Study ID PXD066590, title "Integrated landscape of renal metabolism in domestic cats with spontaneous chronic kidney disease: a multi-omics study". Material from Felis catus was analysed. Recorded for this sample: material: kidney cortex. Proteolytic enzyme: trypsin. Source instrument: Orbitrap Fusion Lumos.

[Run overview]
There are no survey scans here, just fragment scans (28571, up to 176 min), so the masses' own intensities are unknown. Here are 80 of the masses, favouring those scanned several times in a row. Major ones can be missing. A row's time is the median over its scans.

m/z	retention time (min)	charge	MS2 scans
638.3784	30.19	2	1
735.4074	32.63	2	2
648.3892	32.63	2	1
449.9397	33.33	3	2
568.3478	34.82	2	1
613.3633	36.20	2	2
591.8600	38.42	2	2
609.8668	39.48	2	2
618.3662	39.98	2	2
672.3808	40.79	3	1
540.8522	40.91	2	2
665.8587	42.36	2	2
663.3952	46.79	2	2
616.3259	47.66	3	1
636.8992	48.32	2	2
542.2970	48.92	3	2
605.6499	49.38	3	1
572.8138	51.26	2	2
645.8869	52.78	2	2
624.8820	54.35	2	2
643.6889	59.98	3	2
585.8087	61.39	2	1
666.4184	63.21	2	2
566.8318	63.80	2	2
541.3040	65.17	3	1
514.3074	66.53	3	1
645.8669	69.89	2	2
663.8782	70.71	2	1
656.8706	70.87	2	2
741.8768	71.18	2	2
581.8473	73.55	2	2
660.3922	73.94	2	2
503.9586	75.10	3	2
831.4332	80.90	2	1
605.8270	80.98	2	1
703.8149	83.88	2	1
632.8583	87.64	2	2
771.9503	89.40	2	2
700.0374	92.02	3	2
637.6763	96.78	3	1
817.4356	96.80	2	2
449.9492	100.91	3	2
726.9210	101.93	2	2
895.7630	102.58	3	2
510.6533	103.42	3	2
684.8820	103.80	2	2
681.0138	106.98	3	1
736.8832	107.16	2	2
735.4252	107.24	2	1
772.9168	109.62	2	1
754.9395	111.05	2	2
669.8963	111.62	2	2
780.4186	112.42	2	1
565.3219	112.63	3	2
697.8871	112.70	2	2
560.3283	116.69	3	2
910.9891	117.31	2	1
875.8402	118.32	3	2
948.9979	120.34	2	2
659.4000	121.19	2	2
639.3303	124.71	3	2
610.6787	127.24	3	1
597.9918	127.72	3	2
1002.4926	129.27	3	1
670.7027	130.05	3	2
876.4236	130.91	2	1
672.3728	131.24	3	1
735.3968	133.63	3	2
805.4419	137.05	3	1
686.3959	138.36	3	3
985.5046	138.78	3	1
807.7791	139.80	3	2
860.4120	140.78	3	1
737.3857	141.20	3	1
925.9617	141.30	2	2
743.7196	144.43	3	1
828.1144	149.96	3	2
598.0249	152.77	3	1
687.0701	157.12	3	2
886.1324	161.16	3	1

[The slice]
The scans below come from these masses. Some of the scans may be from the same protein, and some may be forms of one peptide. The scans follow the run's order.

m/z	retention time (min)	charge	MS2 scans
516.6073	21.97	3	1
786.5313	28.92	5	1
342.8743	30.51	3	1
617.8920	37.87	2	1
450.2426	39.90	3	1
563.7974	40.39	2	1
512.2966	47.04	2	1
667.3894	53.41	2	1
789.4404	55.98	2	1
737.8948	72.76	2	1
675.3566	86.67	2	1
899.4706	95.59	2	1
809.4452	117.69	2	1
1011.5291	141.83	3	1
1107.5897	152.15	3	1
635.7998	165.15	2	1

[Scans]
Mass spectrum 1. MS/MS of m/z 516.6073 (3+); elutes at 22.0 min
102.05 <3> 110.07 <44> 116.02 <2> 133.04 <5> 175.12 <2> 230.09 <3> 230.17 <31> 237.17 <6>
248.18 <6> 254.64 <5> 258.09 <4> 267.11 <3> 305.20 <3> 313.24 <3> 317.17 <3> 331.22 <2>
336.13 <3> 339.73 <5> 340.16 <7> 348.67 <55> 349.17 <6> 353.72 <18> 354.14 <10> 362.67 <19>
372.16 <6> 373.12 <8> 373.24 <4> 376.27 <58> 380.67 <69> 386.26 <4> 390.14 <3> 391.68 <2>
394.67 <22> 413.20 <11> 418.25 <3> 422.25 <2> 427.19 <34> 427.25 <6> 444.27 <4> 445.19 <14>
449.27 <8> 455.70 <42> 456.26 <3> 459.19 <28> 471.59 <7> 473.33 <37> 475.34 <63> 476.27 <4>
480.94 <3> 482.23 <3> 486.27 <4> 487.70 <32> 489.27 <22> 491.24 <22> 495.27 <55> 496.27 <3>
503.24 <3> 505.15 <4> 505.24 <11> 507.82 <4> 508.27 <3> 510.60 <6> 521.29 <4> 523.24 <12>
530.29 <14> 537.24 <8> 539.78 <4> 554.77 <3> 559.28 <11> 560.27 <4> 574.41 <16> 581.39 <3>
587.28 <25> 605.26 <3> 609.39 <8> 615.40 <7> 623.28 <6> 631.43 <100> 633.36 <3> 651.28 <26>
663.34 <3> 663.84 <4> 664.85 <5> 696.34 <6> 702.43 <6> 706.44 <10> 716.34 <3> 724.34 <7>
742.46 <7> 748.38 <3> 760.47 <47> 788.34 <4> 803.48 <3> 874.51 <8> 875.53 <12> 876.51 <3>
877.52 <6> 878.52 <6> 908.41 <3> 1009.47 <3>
What each peak is: 102.05 Imm-E; 110.07 Imm-H; 133.04 Imm-C(cam); 230.17 tag ion; 376.27 y1; 394.67 b4^2; 427.25 b2-CH4SO; 449.27 y6^2; 459.19 b5^2; 475.34 y2; 487.70 b6^2; 491.24 b2; 495.27 parent-CH4SO^3; 510.60 parent-H2O^3; 537.24 b7^2; 574.41 y3; 587.28 b3-CH4SO; 623.28 a3; 631.43 y4; 651.28 b3; 724.34 b4-CH4SO; 742.46 y5-H2O; 760.47 y5; 788.34 b4; 1009.47 b7-CH4SO
Rank 1: (tmt)-M(ox)NC(cam)HEGVVK(tmt)
Est. probability: 0.99
Alternative assignments: -
From: Ribonuclease 4 (RNASE4, A0ABI7XWQ2)

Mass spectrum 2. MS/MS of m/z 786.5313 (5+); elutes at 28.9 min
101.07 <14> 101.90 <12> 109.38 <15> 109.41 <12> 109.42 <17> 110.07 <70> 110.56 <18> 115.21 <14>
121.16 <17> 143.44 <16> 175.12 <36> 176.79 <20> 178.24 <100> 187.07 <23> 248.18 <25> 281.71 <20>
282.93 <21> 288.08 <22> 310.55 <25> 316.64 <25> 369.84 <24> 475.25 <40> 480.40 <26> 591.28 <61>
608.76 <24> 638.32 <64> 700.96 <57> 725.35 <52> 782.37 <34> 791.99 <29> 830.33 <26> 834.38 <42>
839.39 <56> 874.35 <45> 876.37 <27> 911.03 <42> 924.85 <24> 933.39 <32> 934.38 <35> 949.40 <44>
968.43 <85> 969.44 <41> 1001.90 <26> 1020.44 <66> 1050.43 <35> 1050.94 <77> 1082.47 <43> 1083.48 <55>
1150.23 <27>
What each peak is: 101.07 Imm-Q; 110.07 Imm-H; 175.12 y1; 187.07 internal GE; 288.08 internal N(deam)GD; 475.25 b2; 638.32 b3; 725.35 b4; 782.37 b5; 834.38 y6; 839.39 b6; 924.85 y19-NH3^2; 933.39 y19^2; 949.40 y7; 968.43 b7; 1001.90 y20^2; 1020.44 y8; 1050.43 y21^2; 1050.94 y21^2 iso1; 1082.47 b8; 1083.48 b8 iso1
Rank 1: (tmt)-NMYSGGENVQMN(deam)GDTPHDGGHGGGGGGHADC(cam)EELQR at M+1
Est. probability: 0.85
Alternative assignments: -
From: Anion exchange protein (SLC4A4, A0ABI7XV37)

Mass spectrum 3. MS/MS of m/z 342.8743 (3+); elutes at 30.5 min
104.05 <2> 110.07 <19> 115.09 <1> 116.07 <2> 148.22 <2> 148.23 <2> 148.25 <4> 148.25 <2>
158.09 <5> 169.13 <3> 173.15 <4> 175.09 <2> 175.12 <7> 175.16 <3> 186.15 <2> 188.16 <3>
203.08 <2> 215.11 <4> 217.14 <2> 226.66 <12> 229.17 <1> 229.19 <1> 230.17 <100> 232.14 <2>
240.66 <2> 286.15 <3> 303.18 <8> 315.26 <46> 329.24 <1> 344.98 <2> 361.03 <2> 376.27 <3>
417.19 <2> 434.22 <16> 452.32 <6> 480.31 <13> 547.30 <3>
What each peak is: 104.05 Imm-M; 110.07 Imm-H; 158.09 y1-NH3; 175.09 internal MA-CO; 175.12 y1; 203.08 internal MA; 215.11 y2-NH3; 230.17 tag ion; 232.14 y2; 240.66 b2^2; 286.15 y3-NH3; 303.18 y3; 315.26 a1; 417.19 y4-NH3; 434.22 y4; 452.32 a2; 480.31 b2; 547.30 y5
Rank 1: (tmt)-IHLMAGR
Est. probability: 0.99
Alternative assignments: -
From: Hydroxypyruvate isomerase (putative) (HYI, A0ABI8AF89)

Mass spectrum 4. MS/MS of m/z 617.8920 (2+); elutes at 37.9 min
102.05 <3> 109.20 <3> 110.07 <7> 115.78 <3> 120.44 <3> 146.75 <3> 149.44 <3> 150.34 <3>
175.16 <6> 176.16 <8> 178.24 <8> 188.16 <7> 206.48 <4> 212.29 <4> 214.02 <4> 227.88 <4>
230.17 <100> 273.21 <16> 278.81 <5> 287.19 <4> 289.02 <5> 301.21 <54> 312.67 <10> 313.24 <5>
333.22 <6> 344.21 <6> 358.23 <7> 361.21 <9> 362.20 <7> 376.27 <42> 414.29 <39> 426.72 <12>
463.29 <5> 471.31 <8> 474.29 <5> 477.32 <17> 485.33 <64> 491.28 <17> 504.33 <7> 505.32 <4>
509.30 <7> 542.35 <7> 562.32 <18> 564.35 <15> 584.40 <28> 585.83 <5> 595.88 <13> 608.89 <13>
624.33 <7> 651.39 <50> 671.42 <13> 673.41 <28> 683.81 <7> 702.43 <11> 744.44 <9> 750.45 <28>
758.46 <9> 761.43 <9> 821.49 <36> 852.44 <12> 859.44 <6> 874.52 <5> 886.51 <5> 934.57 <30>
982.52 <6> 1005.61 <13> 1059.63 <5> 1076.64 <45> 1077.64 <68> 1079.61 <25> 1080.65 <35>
What each peak is: 230.17 tag ion; 273.21 a1; 301.21 b1; 376.27 y1; 414.29 b2; 477.32 y2; 485.33 b3; 564.35 y3; 584.40 b4; 608.89 parent-H2O^2; 651.39 y4; 671.42 b5; 750.45 y5; 758.46 b6; 821.49 y6; 934.57 y7
Rank 1: (tmt)-ALAVSSTK(tmt)
Est. probability: 0.99
Alternative assignments: -
From: 3-oxoacyl-[acyl-carrier-protein] synthase, mitochondrial (OXSM, A0ABI7X152)

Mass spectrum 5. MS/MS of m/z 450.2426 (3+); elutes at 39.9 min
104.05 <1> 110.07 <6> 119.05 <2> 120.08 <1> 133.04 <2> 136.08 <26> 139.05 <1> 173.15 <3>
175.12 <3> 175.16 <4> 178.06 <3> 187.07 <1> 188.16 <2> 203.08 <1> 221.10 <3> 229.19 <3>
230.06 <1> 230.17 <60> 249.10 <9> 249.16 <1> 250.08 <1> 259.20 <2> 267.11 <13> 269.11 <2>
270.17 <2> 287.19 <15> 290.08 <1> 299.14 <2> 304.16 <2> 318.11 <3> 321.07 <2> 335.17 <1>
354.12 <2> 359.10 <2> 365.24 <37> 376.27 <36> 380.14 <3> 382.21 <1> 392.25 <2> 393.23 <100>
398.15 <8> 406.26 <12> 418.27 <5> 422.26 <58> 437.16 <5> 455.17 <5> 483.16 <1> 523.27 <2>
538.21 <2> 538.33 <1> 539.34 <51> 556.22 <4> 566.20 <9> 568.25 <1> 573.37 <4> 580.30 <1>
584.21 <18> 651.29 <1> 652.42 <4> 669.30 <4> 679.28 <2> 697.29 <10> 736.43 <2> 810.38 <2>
What each peak is: 104.05 Imm-M; 110.07 Imm-H; 136.08 Imm-Y; 230.17 tag ion; 249.10 b2-H2O; 267.11 b2; 270.17 y2^2; 318.11 internal MGE; 376.27 y1; 380.14 b3-H2O; 398.15 b3; 437.16 b4-H2O; 455.17 b4; 539.34 y2; 556.22 a5; 566.20 b5-H2O; 584.21 b5; 652.42 y3; 669.30 a6; 679.28 b6-H2O; 697.29 b6; 810.38 b7
Rank 1: EHMGEILYK(tmt)
Est. probability: 0.99
Alternative assignments: -
From: V-type proton ATPase catalytic subunit A (ATP6V1A, A0ABI7XGE4)

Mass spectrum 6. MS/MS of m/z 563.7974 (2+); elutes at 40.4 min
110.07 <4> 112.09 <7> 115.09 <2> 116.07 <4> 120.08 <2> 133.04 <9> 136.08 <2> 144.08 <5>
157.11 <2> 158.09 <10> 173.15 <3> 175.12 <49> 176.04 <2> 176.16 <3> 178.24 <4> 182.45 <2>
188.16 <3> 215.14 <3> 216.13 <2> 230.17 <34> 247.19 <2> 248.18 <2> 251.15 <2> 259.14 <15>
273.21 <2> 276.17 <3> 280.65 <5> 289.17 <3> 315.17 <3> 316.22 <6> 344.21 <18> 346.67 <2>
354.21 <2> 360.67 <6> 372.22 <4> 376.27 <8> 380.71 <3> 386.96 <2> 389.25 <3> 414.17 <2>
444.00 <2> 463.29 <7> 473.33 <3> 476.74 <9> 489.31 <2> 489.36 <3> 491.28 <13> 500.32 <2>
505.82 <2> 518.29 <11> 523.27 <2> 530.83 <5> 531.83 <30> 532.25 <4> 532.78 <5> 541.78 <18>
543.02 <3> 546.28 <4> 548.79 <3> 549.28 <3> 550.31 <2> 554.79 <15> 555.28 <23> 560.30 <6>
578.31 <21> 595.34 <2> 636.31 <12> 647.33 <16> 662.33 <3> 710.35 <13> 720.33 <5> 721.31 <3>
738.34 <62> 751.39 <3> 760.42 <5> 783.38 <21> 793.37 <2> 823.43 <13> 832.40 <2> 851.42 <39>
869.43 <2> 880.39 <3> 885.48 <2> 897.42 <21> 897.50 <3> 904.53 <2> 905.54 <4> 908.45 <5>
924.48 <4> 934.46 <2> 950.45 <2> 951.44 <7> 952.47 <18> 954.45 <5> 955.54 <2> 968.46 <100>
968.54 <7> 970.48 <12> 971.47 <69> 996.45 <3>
What each peak is: 112.09 Imm-R-NH3; 120.08 Imm-F; 133.04 Imm-C(cam); 157.11 y1-H2O; 158.09 y1-NH3; 175.12 y1; 215.14 internal LT; 230.17 tag ion; 259.14 y2-NH3; 276.17 y2; 316.22 a1; 344.21 b1; 372.22 y3-NH3; 389.25 y3; 463.29 a2; 491.28 b2; 532.25 y4-NH3; 549.28 y4; 550.31 a3; 554.79 parent-H2O^2; 555.28 parent-NH3^2; 560.30 b3-H2O; 578.31 b3; 636.31 y5; 710.35 a4; 720.33 b4-H2O; 721.31 b4-NH3; 738.34 b4; 783.38 y6; 823.43 a5; 851.42 b5; 924.48 a6; 934.46 b6-H2O; 952.47 b6
Rank 1: (tmt)-NFSC(cam)LTR
Est. probability: 0.99
Alternative assignments: -
From: Malate dehydrogenase, cytoplasmic (MDH1, Q7YRU4)

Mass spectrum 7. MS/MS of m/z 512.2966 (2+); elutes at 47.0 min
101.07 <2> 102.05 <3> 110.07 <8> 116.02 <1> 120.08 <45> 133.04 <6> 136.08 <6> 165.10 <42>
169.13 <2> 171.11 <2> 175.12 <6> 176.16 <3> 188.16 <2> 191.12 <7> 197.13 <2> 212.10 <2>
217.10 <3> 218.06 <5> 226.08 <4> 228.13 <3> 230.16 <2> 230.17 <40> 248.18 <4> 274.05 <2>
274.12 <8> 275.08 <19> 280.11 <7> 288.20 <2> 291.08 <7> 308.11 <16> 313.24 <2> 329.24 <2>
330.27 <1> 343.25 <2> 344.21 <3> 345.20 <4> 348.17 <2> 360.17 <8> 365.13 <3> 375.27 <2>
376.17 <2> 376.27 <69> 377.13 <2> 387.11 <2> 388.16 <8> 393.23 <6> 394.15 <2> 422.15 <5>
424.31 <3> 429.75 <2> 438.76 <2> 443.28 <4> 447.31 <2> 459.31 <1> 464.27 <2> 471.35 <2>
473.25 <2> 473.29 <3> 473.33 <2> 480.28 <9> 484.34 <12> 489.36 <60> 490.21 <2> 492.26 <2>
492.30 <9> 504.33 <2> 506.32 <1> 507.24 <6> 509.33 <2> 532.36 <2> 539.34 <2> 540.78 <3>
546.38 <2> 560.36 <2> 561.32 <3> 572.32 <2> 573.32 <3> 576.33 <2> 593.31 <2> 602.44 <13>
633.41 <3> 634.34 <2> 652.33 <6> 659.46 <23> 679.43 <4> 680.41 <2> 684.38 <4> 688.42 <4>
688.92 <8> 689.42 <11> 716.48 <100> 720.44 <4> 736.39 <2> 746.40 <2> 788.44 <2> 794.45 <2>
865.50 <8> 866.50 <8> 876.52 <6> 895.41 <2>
What each peak is: 120.08 Imm-F; 133.04 Imm-C(cam); 171.11 internal GL; 218.06 internal C(cam)G; 228.13 internal GGL; 230.17 tag ion; 275.08 internal C(cam)GG; 280.11 a2; 308.11 b2; 365.13 b3; 376.27 y1; 388.16 internal C(cam)GGL; 394.15 a4; 422.15 b4; 438.76 y6^2; 471.35 y2-H2O; 489.36 y2; 602.44 y3; 659.46 y4; 716.48 y5; 876.52 y6
Rank 1: FC(cam)GGLIK(tmt)
Est. probability: 0.99
Alternative assignments: -
From: Anion exchange protein (SLC4A4, A0ABI7XV37)

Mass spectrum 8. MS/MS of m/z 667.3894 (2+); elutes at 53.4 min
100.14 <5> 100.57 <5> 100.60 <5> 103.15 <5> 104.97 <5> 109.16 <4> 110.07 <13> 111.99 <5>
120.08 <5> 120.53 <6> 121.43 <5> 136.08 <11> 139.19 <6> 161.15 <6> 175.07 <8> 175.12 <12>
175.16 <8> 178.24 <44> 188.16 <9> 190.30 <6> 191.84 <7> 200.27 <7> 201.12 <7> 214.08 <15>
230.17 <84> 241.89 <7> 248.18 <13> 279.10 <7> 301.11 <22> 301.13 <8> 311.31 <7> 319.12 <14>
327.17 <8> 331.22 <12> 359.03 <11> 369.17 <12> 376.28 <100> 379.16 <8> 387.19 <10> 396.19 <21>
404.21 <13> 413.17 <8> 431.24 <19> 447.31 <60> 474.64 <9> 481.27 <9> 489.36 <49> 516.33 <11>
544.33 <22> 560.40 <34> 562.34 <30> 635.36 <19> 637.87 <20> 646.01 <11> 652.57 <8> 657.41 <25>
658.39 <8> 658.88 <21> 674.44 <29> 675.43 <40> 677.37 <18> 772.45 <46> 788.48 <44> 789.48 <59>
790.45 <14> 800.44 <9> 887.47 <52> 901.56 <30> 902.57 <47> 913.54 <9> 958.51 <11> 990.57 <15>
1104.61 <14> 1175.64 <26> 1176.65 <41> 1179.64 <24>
What each peak is: 230.17 tag ion; 376.28 y1; 431.24 b2; 447.31 y2; 516.33 a3; 544.33 b3; 562.34 y3; 657.41 b4; 658.39 parent-H2O^2; 658.88 parent-NH3^2; 677.37 y4; 772.45 b5; 790.45 y5; 887.47 b6; 958.51 b7; 990.57 y7
Rank 1: (tmt)-NSLIDDAK(tmt)
Est. probability: 0.99
Alternative assignments: -
From: Nudix hydrolase domain-containing protein (NUDT7, A0ABI7WP96)

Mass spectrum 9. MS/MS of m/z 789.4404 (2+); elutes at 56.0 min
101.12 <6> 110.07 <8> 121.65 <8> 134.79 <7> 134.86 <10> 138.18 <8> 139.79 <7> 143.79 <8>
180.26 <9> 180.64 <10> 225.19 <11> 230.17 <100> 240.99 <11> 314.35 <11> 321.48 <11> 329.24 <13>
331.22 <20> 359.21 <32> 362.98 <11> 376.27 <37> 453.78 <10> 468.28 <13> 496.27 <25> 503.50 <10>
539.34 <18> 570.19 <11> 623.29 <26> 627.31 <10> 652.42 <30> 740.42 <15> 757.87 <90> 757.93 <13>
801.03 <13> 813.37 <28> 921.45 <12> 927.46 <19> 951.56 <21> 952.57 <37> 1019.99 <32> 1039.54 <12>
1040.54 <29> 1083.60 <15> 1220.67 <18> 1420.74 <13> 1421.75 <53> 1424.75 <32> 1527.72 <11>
Against scan 5, the neutral mass is about 229.16 Da heavier. Shared peaks include scan 5's y1, y2 and y3. Shifted by that mass: scan 5's b2 to 496.27, b3 to 627.31, b5 to 813.37, b7 to 1039.54.
What each peak is: 110.07 Imm-H; 230.17 tag ion; 331.22 a1; 359.21 b1; 376.27 y1; 468.28 a2; 496.27 b2; 539.34 y2; 627.31 b3; 652.42 y3; 813.37 b5; 951.56 y6; 1039.54 b7
Rank 1: (tmt)-EHMGEILYK(tmt)
Est. probability: 0.99
Alternative assignments: -
From: V-type proton ATPase catalytic subunit A (ATP6V1A, A0ABI7XGE4)

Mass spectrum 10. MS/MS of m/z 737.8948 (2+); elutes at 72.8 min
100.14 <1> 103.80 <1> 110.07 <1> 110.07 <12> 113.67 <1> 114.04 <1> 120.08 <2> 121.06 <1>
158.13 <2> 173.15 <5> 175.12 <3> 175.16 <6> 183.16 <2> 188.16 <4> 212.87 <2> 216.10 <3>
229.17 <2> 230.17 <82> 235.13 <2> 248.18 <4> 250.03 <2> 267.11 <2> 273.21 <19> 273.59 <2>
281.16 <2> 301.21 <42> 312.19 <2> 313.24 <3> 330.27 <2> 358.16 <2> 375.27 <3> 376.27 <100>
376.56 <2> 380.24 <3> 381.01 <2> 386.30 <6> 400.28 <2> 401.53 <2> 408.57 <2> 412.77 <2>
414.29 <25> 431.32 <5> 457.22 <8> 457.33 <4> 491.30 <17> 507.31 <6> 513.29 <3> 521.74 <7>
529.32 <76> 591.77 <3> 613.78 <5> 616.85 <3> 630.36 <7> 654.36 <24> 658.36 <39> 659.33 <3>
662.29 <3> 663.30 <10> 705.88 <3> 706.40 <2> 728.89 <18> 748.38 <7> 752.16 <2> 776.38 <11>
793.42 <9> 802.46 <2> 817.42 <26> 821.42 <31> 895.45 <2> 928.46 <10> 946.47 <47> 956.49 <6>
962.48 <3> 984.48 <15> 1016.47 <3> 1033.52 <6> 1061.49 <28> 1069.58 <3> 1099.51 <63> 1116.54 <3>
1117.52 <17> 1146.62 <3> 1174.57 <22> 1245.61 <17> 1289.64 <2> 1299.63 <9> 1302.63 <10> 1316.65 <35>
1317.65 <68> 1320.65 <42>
What each peak is: 230.17 tag ion; 273.21 a1; 301.21 b1; 358.16 internal LDE; 376.27 y1; 386.30 a2; 414.29 b2; 491.30 y2; 529.32 b3; 630.36 a4; 654.36 y3; 658.36 b4; 728.89 parent-H2O^2; 793.42 a5; 817.42 y4; 821.42 b5; 928.46 y5-H2O; 946.47 y5; 956.49 a6; 984.48 b6; 1061.49 y6; 1099.51 b7; 1174.57 y7
Rank 1: (tmt)-ALDEYYDK(tmt)
Est. probability: 0.99
Alternative assignments: -
From: V-type proton ATPase catalytic subunit A (ATP6V1A, A0ABI7XGE4)

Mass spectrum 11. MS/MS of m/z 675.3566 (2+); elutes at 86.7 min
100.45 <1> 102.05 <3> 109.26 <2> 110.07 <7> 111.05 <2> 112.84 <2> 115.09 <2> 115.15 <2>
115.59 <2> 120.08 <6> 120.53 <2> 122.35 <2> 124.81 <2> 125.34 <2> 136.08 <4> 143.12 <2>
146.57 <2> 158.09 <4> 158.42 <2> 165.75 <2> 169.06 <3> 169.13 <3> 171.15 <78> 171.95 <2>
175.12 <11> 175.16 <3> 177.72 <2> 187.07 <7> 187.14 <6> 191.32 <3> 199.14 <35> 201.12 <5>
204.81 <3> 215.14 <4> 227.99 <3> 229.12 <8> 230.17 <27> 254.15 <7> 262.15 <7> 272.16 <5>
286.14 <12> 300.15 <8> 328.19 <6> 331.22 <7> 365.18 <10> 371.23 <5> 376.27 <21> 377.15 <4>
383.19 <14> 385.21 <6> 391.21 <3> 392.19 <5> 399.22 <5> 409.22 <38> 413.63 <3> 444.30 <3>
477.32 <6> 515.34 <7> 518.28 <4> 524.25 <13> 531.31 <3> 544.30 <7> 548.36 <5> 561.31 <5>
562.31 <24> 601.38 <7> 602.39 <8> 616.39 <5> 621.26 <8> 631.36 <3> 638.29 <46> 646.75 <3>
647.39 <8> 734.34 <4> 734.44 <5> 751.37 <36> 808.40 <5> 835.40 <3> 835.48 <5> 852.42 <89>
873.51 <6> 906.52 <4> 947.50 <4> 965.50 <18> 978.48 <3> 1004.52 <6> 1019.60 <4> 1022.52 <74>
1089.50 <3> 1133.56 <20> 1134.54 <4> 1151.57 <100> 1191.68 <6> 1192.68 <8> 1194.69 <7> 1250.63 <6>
What each peak is: 102.05 Imm-E; 120.08 Imm-F; 158.09 y1-NH3; 169.06 internal EG-H2O; 171.15 a2; 175.12 y1; 187.07 internal EG; 187.14 internal LT-CO; 199.14 b2; 201.12 internal VE-CO; 215.14 internal LT; 229.12 internal VE; 254.15 internal GLT-H2O; 262.15 y2; 272.16 internal GLT; 286.14 internal VEG; 300.15 internal EGL; 328.19 b3; 377.15 internal NDF; 385.21 b4; 391.21 y3-H2O; 392.19 y3-NH3; 399.22 internal VEGL; 409.22 y3; 524.25 y4; 621.26 y5-NH3; 638.29 y5; 734.34 y6-NH3; 751.37 y6; 835.40 y7-NH3; 852.42 y7; 947.50 y8-H2O; 965.50 y8; 1004.52 y9-H2O; 1022.52 y9; 1133.56 y10-H2O; 1134.54 y10-NH3; 1151.57 y10; 1250.63 y11
Rank 1: VVEGLTINDFSR
Est. probability: 0.99
Alternative assignments: -
From: Malate dehydrogenase, cytoplasmic (MDH1, Q7YRU4)

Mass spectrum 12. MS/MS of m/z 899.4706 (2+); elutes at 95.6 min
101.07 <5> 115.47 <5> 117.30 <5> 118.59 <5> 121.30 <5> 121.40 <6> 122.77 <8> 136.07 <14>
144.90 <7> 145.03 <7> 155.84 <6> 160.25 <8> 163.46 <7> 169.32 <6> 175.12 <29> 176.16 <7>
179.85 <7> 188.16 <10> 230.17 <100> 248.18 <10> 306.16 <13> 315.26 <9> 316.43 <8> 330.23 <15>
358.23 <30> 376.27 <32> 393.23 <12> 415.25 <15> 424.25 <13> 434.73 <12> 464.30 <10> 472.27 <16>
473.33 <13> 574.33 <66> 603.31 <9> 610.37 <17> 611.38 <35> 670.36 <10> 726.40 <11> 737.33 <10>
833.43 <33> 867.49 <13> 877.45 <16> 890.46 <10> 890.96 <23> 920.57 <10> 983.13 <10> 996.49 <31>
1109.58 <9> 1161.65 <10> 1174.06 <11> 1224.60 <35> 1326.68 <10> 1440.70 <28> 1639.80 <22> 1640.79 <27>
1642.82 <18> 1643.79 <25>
What each peak is: 101.07 Imm-Q; 136.07 Imm-Y; 175.12 y1; 230.17 tag ion; 330.23 a1; 358.23 b1; 415.25 b2; 472.27 b3; 574.33 y5; 670.36 b5; 833.43 b6; 890.46 parent-H2O^2; 890.96 parent-NH3^2; 996.49 b7; 1109.58 b8; 1224.60 b9; 1440.70 y13
Rank 1: (tmt)-QGGPTYYIDTNALR
Est. probability: 0.99
Alternative assignments: -
From: Actin like 6A (ACTL6A, A0ABI7XXA1)

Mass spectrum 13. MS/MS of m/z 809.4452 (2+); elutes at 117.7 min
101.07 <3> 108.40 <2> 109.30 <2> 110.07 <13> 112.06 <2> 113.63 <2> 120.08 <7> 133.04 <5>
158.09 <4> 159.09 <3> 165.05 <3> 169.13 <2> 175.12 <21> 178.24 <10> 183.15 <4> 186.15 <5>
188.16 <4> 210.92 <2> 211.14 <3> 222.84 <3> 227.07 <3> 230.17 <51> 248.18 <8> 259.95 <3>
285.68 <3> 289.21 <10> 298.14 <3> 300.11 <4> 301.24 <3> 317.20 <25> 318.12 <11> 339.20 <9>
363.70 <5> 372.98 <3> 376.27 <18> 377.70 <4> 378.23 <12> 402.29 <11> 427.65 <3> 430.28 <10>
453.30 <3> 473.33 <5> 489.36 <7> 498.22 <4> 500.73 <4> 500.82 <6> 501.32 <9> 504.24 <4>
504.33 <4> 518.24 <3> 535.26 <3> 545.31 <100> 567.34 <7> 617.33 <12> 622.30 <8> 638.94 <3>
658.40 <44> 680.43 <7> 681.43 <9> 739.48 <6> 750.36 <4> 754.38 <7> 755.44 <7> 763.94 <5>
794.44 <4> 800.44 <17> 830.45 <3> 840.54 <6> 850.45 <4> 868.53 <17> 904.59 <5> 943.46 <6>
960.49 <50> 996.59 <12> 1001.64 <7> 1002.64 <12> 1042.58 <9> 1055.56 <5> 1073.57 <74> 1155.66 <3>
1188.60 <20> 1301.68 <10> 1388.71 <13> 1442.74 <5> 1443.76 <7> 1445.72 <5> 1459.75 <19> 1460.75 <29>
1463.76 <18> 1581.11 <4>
What each peak is: 101.07 Imm-Q; 133.04 Imm-C(cam); 158.09 y1-NH3; 175.12 y1; 183.15 internal LP-CO; 211.14 internal LP; 230.17 tag ion; 289.21 a1; 317.20 b1; 318.12 y2-NH3; 339.20 internal PIQ; 402.29 a2; 430.28 b2; 518.24 y4-NH3; 535.26 y4; 545.31 b3; 622.30 y5; 658.40 b4; 750.36 y6; 755.44 b5; 800.44 parent-H2O^2; 840.54 a6; 868.53 b6; 943.46 y8-NH3; 960.49 y8; 996.59 b7; 1055.56 y9-H2O; 1073.57 y9; 1188.60 y10; 1301.68 y11; 1443.76 b11
Rank 1: (tmt)-SIDLPIQSSLC(cam)R
Est. probability: 0.99
Alternative assignments: -
From: Heat shock protein family A (Hsp70) member 4 like (HSPA4L, A0ABI7XGG8)

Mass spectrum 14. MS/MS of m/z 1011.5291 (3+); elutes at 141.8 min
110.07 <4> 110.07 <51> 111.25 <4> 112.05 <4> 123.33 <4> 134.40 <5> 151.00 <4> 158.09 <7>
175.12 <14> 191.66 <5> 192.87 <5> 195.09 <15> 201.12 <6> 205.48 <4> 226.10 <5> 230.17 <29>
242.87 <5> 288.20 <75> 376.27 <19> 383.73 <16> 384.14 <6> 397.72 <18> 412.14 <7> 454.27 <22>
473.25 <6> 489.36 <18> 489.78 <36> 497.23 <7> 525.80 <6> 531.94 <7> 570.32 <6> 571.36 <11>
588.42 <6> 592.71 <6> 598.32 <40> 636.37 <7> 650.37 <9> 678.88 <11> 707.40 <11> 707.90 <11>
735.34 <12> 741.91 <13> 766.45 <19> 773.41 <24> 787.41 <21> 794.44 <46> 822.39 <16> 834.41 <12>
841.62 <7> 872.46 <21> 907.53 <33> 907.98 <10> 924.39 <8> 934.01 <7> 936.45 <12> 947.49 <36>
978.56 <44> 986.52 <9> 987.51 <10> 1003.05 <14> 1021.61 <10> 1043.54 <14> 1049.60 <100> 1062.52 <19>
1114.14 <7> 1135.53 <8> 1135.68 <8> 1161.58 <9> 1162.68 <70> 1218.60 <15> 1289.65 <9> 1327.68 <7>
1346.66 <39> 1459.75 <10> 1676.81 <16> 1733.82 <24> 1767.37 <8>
What each peak is: no assignments
Rank 1: no reliable match

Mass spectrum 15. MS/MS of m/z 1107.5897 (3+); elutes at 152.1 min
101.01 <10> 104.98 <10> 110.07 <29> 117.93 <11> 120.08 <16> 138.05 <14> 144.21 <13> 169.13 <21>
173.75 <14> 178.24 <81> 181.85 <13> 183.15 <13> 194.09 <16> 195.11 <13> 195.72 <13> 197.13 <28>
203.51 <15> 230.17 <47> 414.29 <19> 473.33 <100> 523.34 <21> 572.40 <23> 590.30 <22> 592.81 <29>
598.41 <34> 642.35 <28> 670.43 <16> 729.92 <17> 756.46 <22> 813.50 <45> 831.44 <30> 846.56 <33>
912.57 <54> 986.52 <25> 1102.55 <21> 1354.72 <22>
What each peak is: 110.07 Imm-H; 120.08 Imm-F; 230.17 tag ion; 473.33 y2; 572.40 y3; 590.30 b4; 831.44 b7
Rank 1: (tmt)-SGTDGAIALTGVDEAYTLEEFQHLVPK(tmt) at M+1
Est. probability: 0.60
Alternative assignments: -
From: Aminopeptidase P N-terminal domain-containing protein (XPNPEP3, A0ABI8ACG2), if the peptide is right

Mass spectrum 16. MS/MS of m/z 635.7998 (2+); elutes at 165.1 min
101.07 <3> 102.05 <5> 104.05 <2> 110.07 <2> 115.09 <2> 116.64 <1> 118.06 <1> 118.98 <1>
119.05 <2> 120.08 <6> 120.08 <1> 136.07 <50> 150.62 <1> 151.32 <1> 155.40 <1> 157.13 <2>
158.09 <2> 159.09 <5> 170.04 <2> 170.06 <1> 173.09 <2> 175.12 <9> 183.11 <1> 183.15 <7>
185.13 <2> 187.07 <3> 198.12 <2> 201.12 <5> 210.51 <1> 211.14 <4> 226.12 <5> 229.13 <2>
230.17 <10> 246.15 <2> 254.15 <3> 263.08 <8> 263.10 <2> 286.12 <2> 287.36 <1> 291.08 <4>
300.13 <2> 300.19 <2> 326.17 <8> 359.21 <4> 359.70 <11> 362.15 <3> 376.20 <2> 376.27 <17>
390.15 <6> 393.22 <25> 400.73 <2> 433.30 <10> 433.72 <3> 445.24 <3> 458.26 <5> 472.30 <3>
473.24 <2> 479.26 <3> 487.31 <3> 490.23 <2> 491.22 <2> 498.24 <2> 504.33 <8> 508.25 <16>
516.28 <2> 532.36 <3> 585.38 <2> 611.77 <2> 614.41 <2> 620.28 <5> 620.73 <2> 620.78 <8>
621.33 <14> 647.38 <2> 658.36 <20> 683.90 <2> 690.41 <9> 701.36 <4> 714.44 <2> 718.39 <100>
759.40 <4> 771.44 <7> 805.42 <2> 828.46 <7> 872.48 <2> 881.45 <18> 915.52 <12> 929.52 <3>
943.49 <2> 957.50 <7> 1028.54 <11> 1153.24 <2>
What each peak is: no assignments
Rank 1: no peptide assigned

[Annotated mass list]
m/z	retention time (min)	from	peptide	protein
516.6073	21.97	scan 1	(tmt)-M(ox)NC(cam)HEGVVK(tmt)	RNASE4
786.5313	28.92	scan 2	(tmt)-NMYSGGENVQMN(deam)GDTPHDGGHGGGGGGHADC(cam)EELQR at M+1	SLC4A4
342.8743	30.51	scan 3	(tmt)-IHLMAGR	HYI
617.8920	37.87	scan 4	(tmt)-ALAVSSTK(tmt)	OXSM
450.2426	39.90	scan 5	EHMGEILYK(tmt)	ATP6V1A
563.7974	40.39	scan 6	(tmt)-NFSC(cam)LTR	MDH1
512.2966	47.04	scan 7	FC(cam)GGLIK(tmt)	SLC4A4
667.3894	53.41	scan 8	(tmt)-NSLIDDAK(tmt)	NUDT7
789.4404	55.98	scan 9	(tmt)-EHMGEILYK(tmt)	ATP6V1A
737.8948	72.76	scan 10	(tmt)-ALDEYYDK(tmt)	ATP6V1A
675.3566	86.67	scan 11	VVEGLTINDFSR	MDH1
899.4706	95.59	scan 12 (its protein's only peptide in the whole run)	(tmt)-QGGPTYYIDTNALR	ACTL6A (rests on one peptide)
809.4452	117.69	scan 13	(tmt)-SIDLPIQSSLC(cam)R	HSPA4L
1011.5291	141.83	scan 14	unassigned	-
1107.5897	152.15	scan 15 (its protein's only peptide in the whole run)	(tmt)-SGTDGAIALTGVDEAYTLEEFQHLVPK(tmt) at M+1 (uncertain)	XPNPEP3, if the peptide is right (rests on one peptide)
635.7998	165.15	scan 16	unassigned	-

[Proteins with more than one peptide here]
- Scans 2 and 7: 2 peptides of Anion exchange protein (SLC4A4, A0ABI7XV37). These scans cover residues 472-507 and 511-517 of its 1148 residues.
- Scans 5, 9 and 10: 2 peptides of V-type proton ATPase catalytic subunit A (ATP6V1A, A0ABI7XGE4). These scans cover residues 461-468 and 573-581 of its 618 residues.
- Scans 6 and 11: 2 peptides of Malate dehydrogenase, cytoplasmic (MDH1, Q7YRU4). These scans cover residues 151-157 and 299-310 of its 334 residues.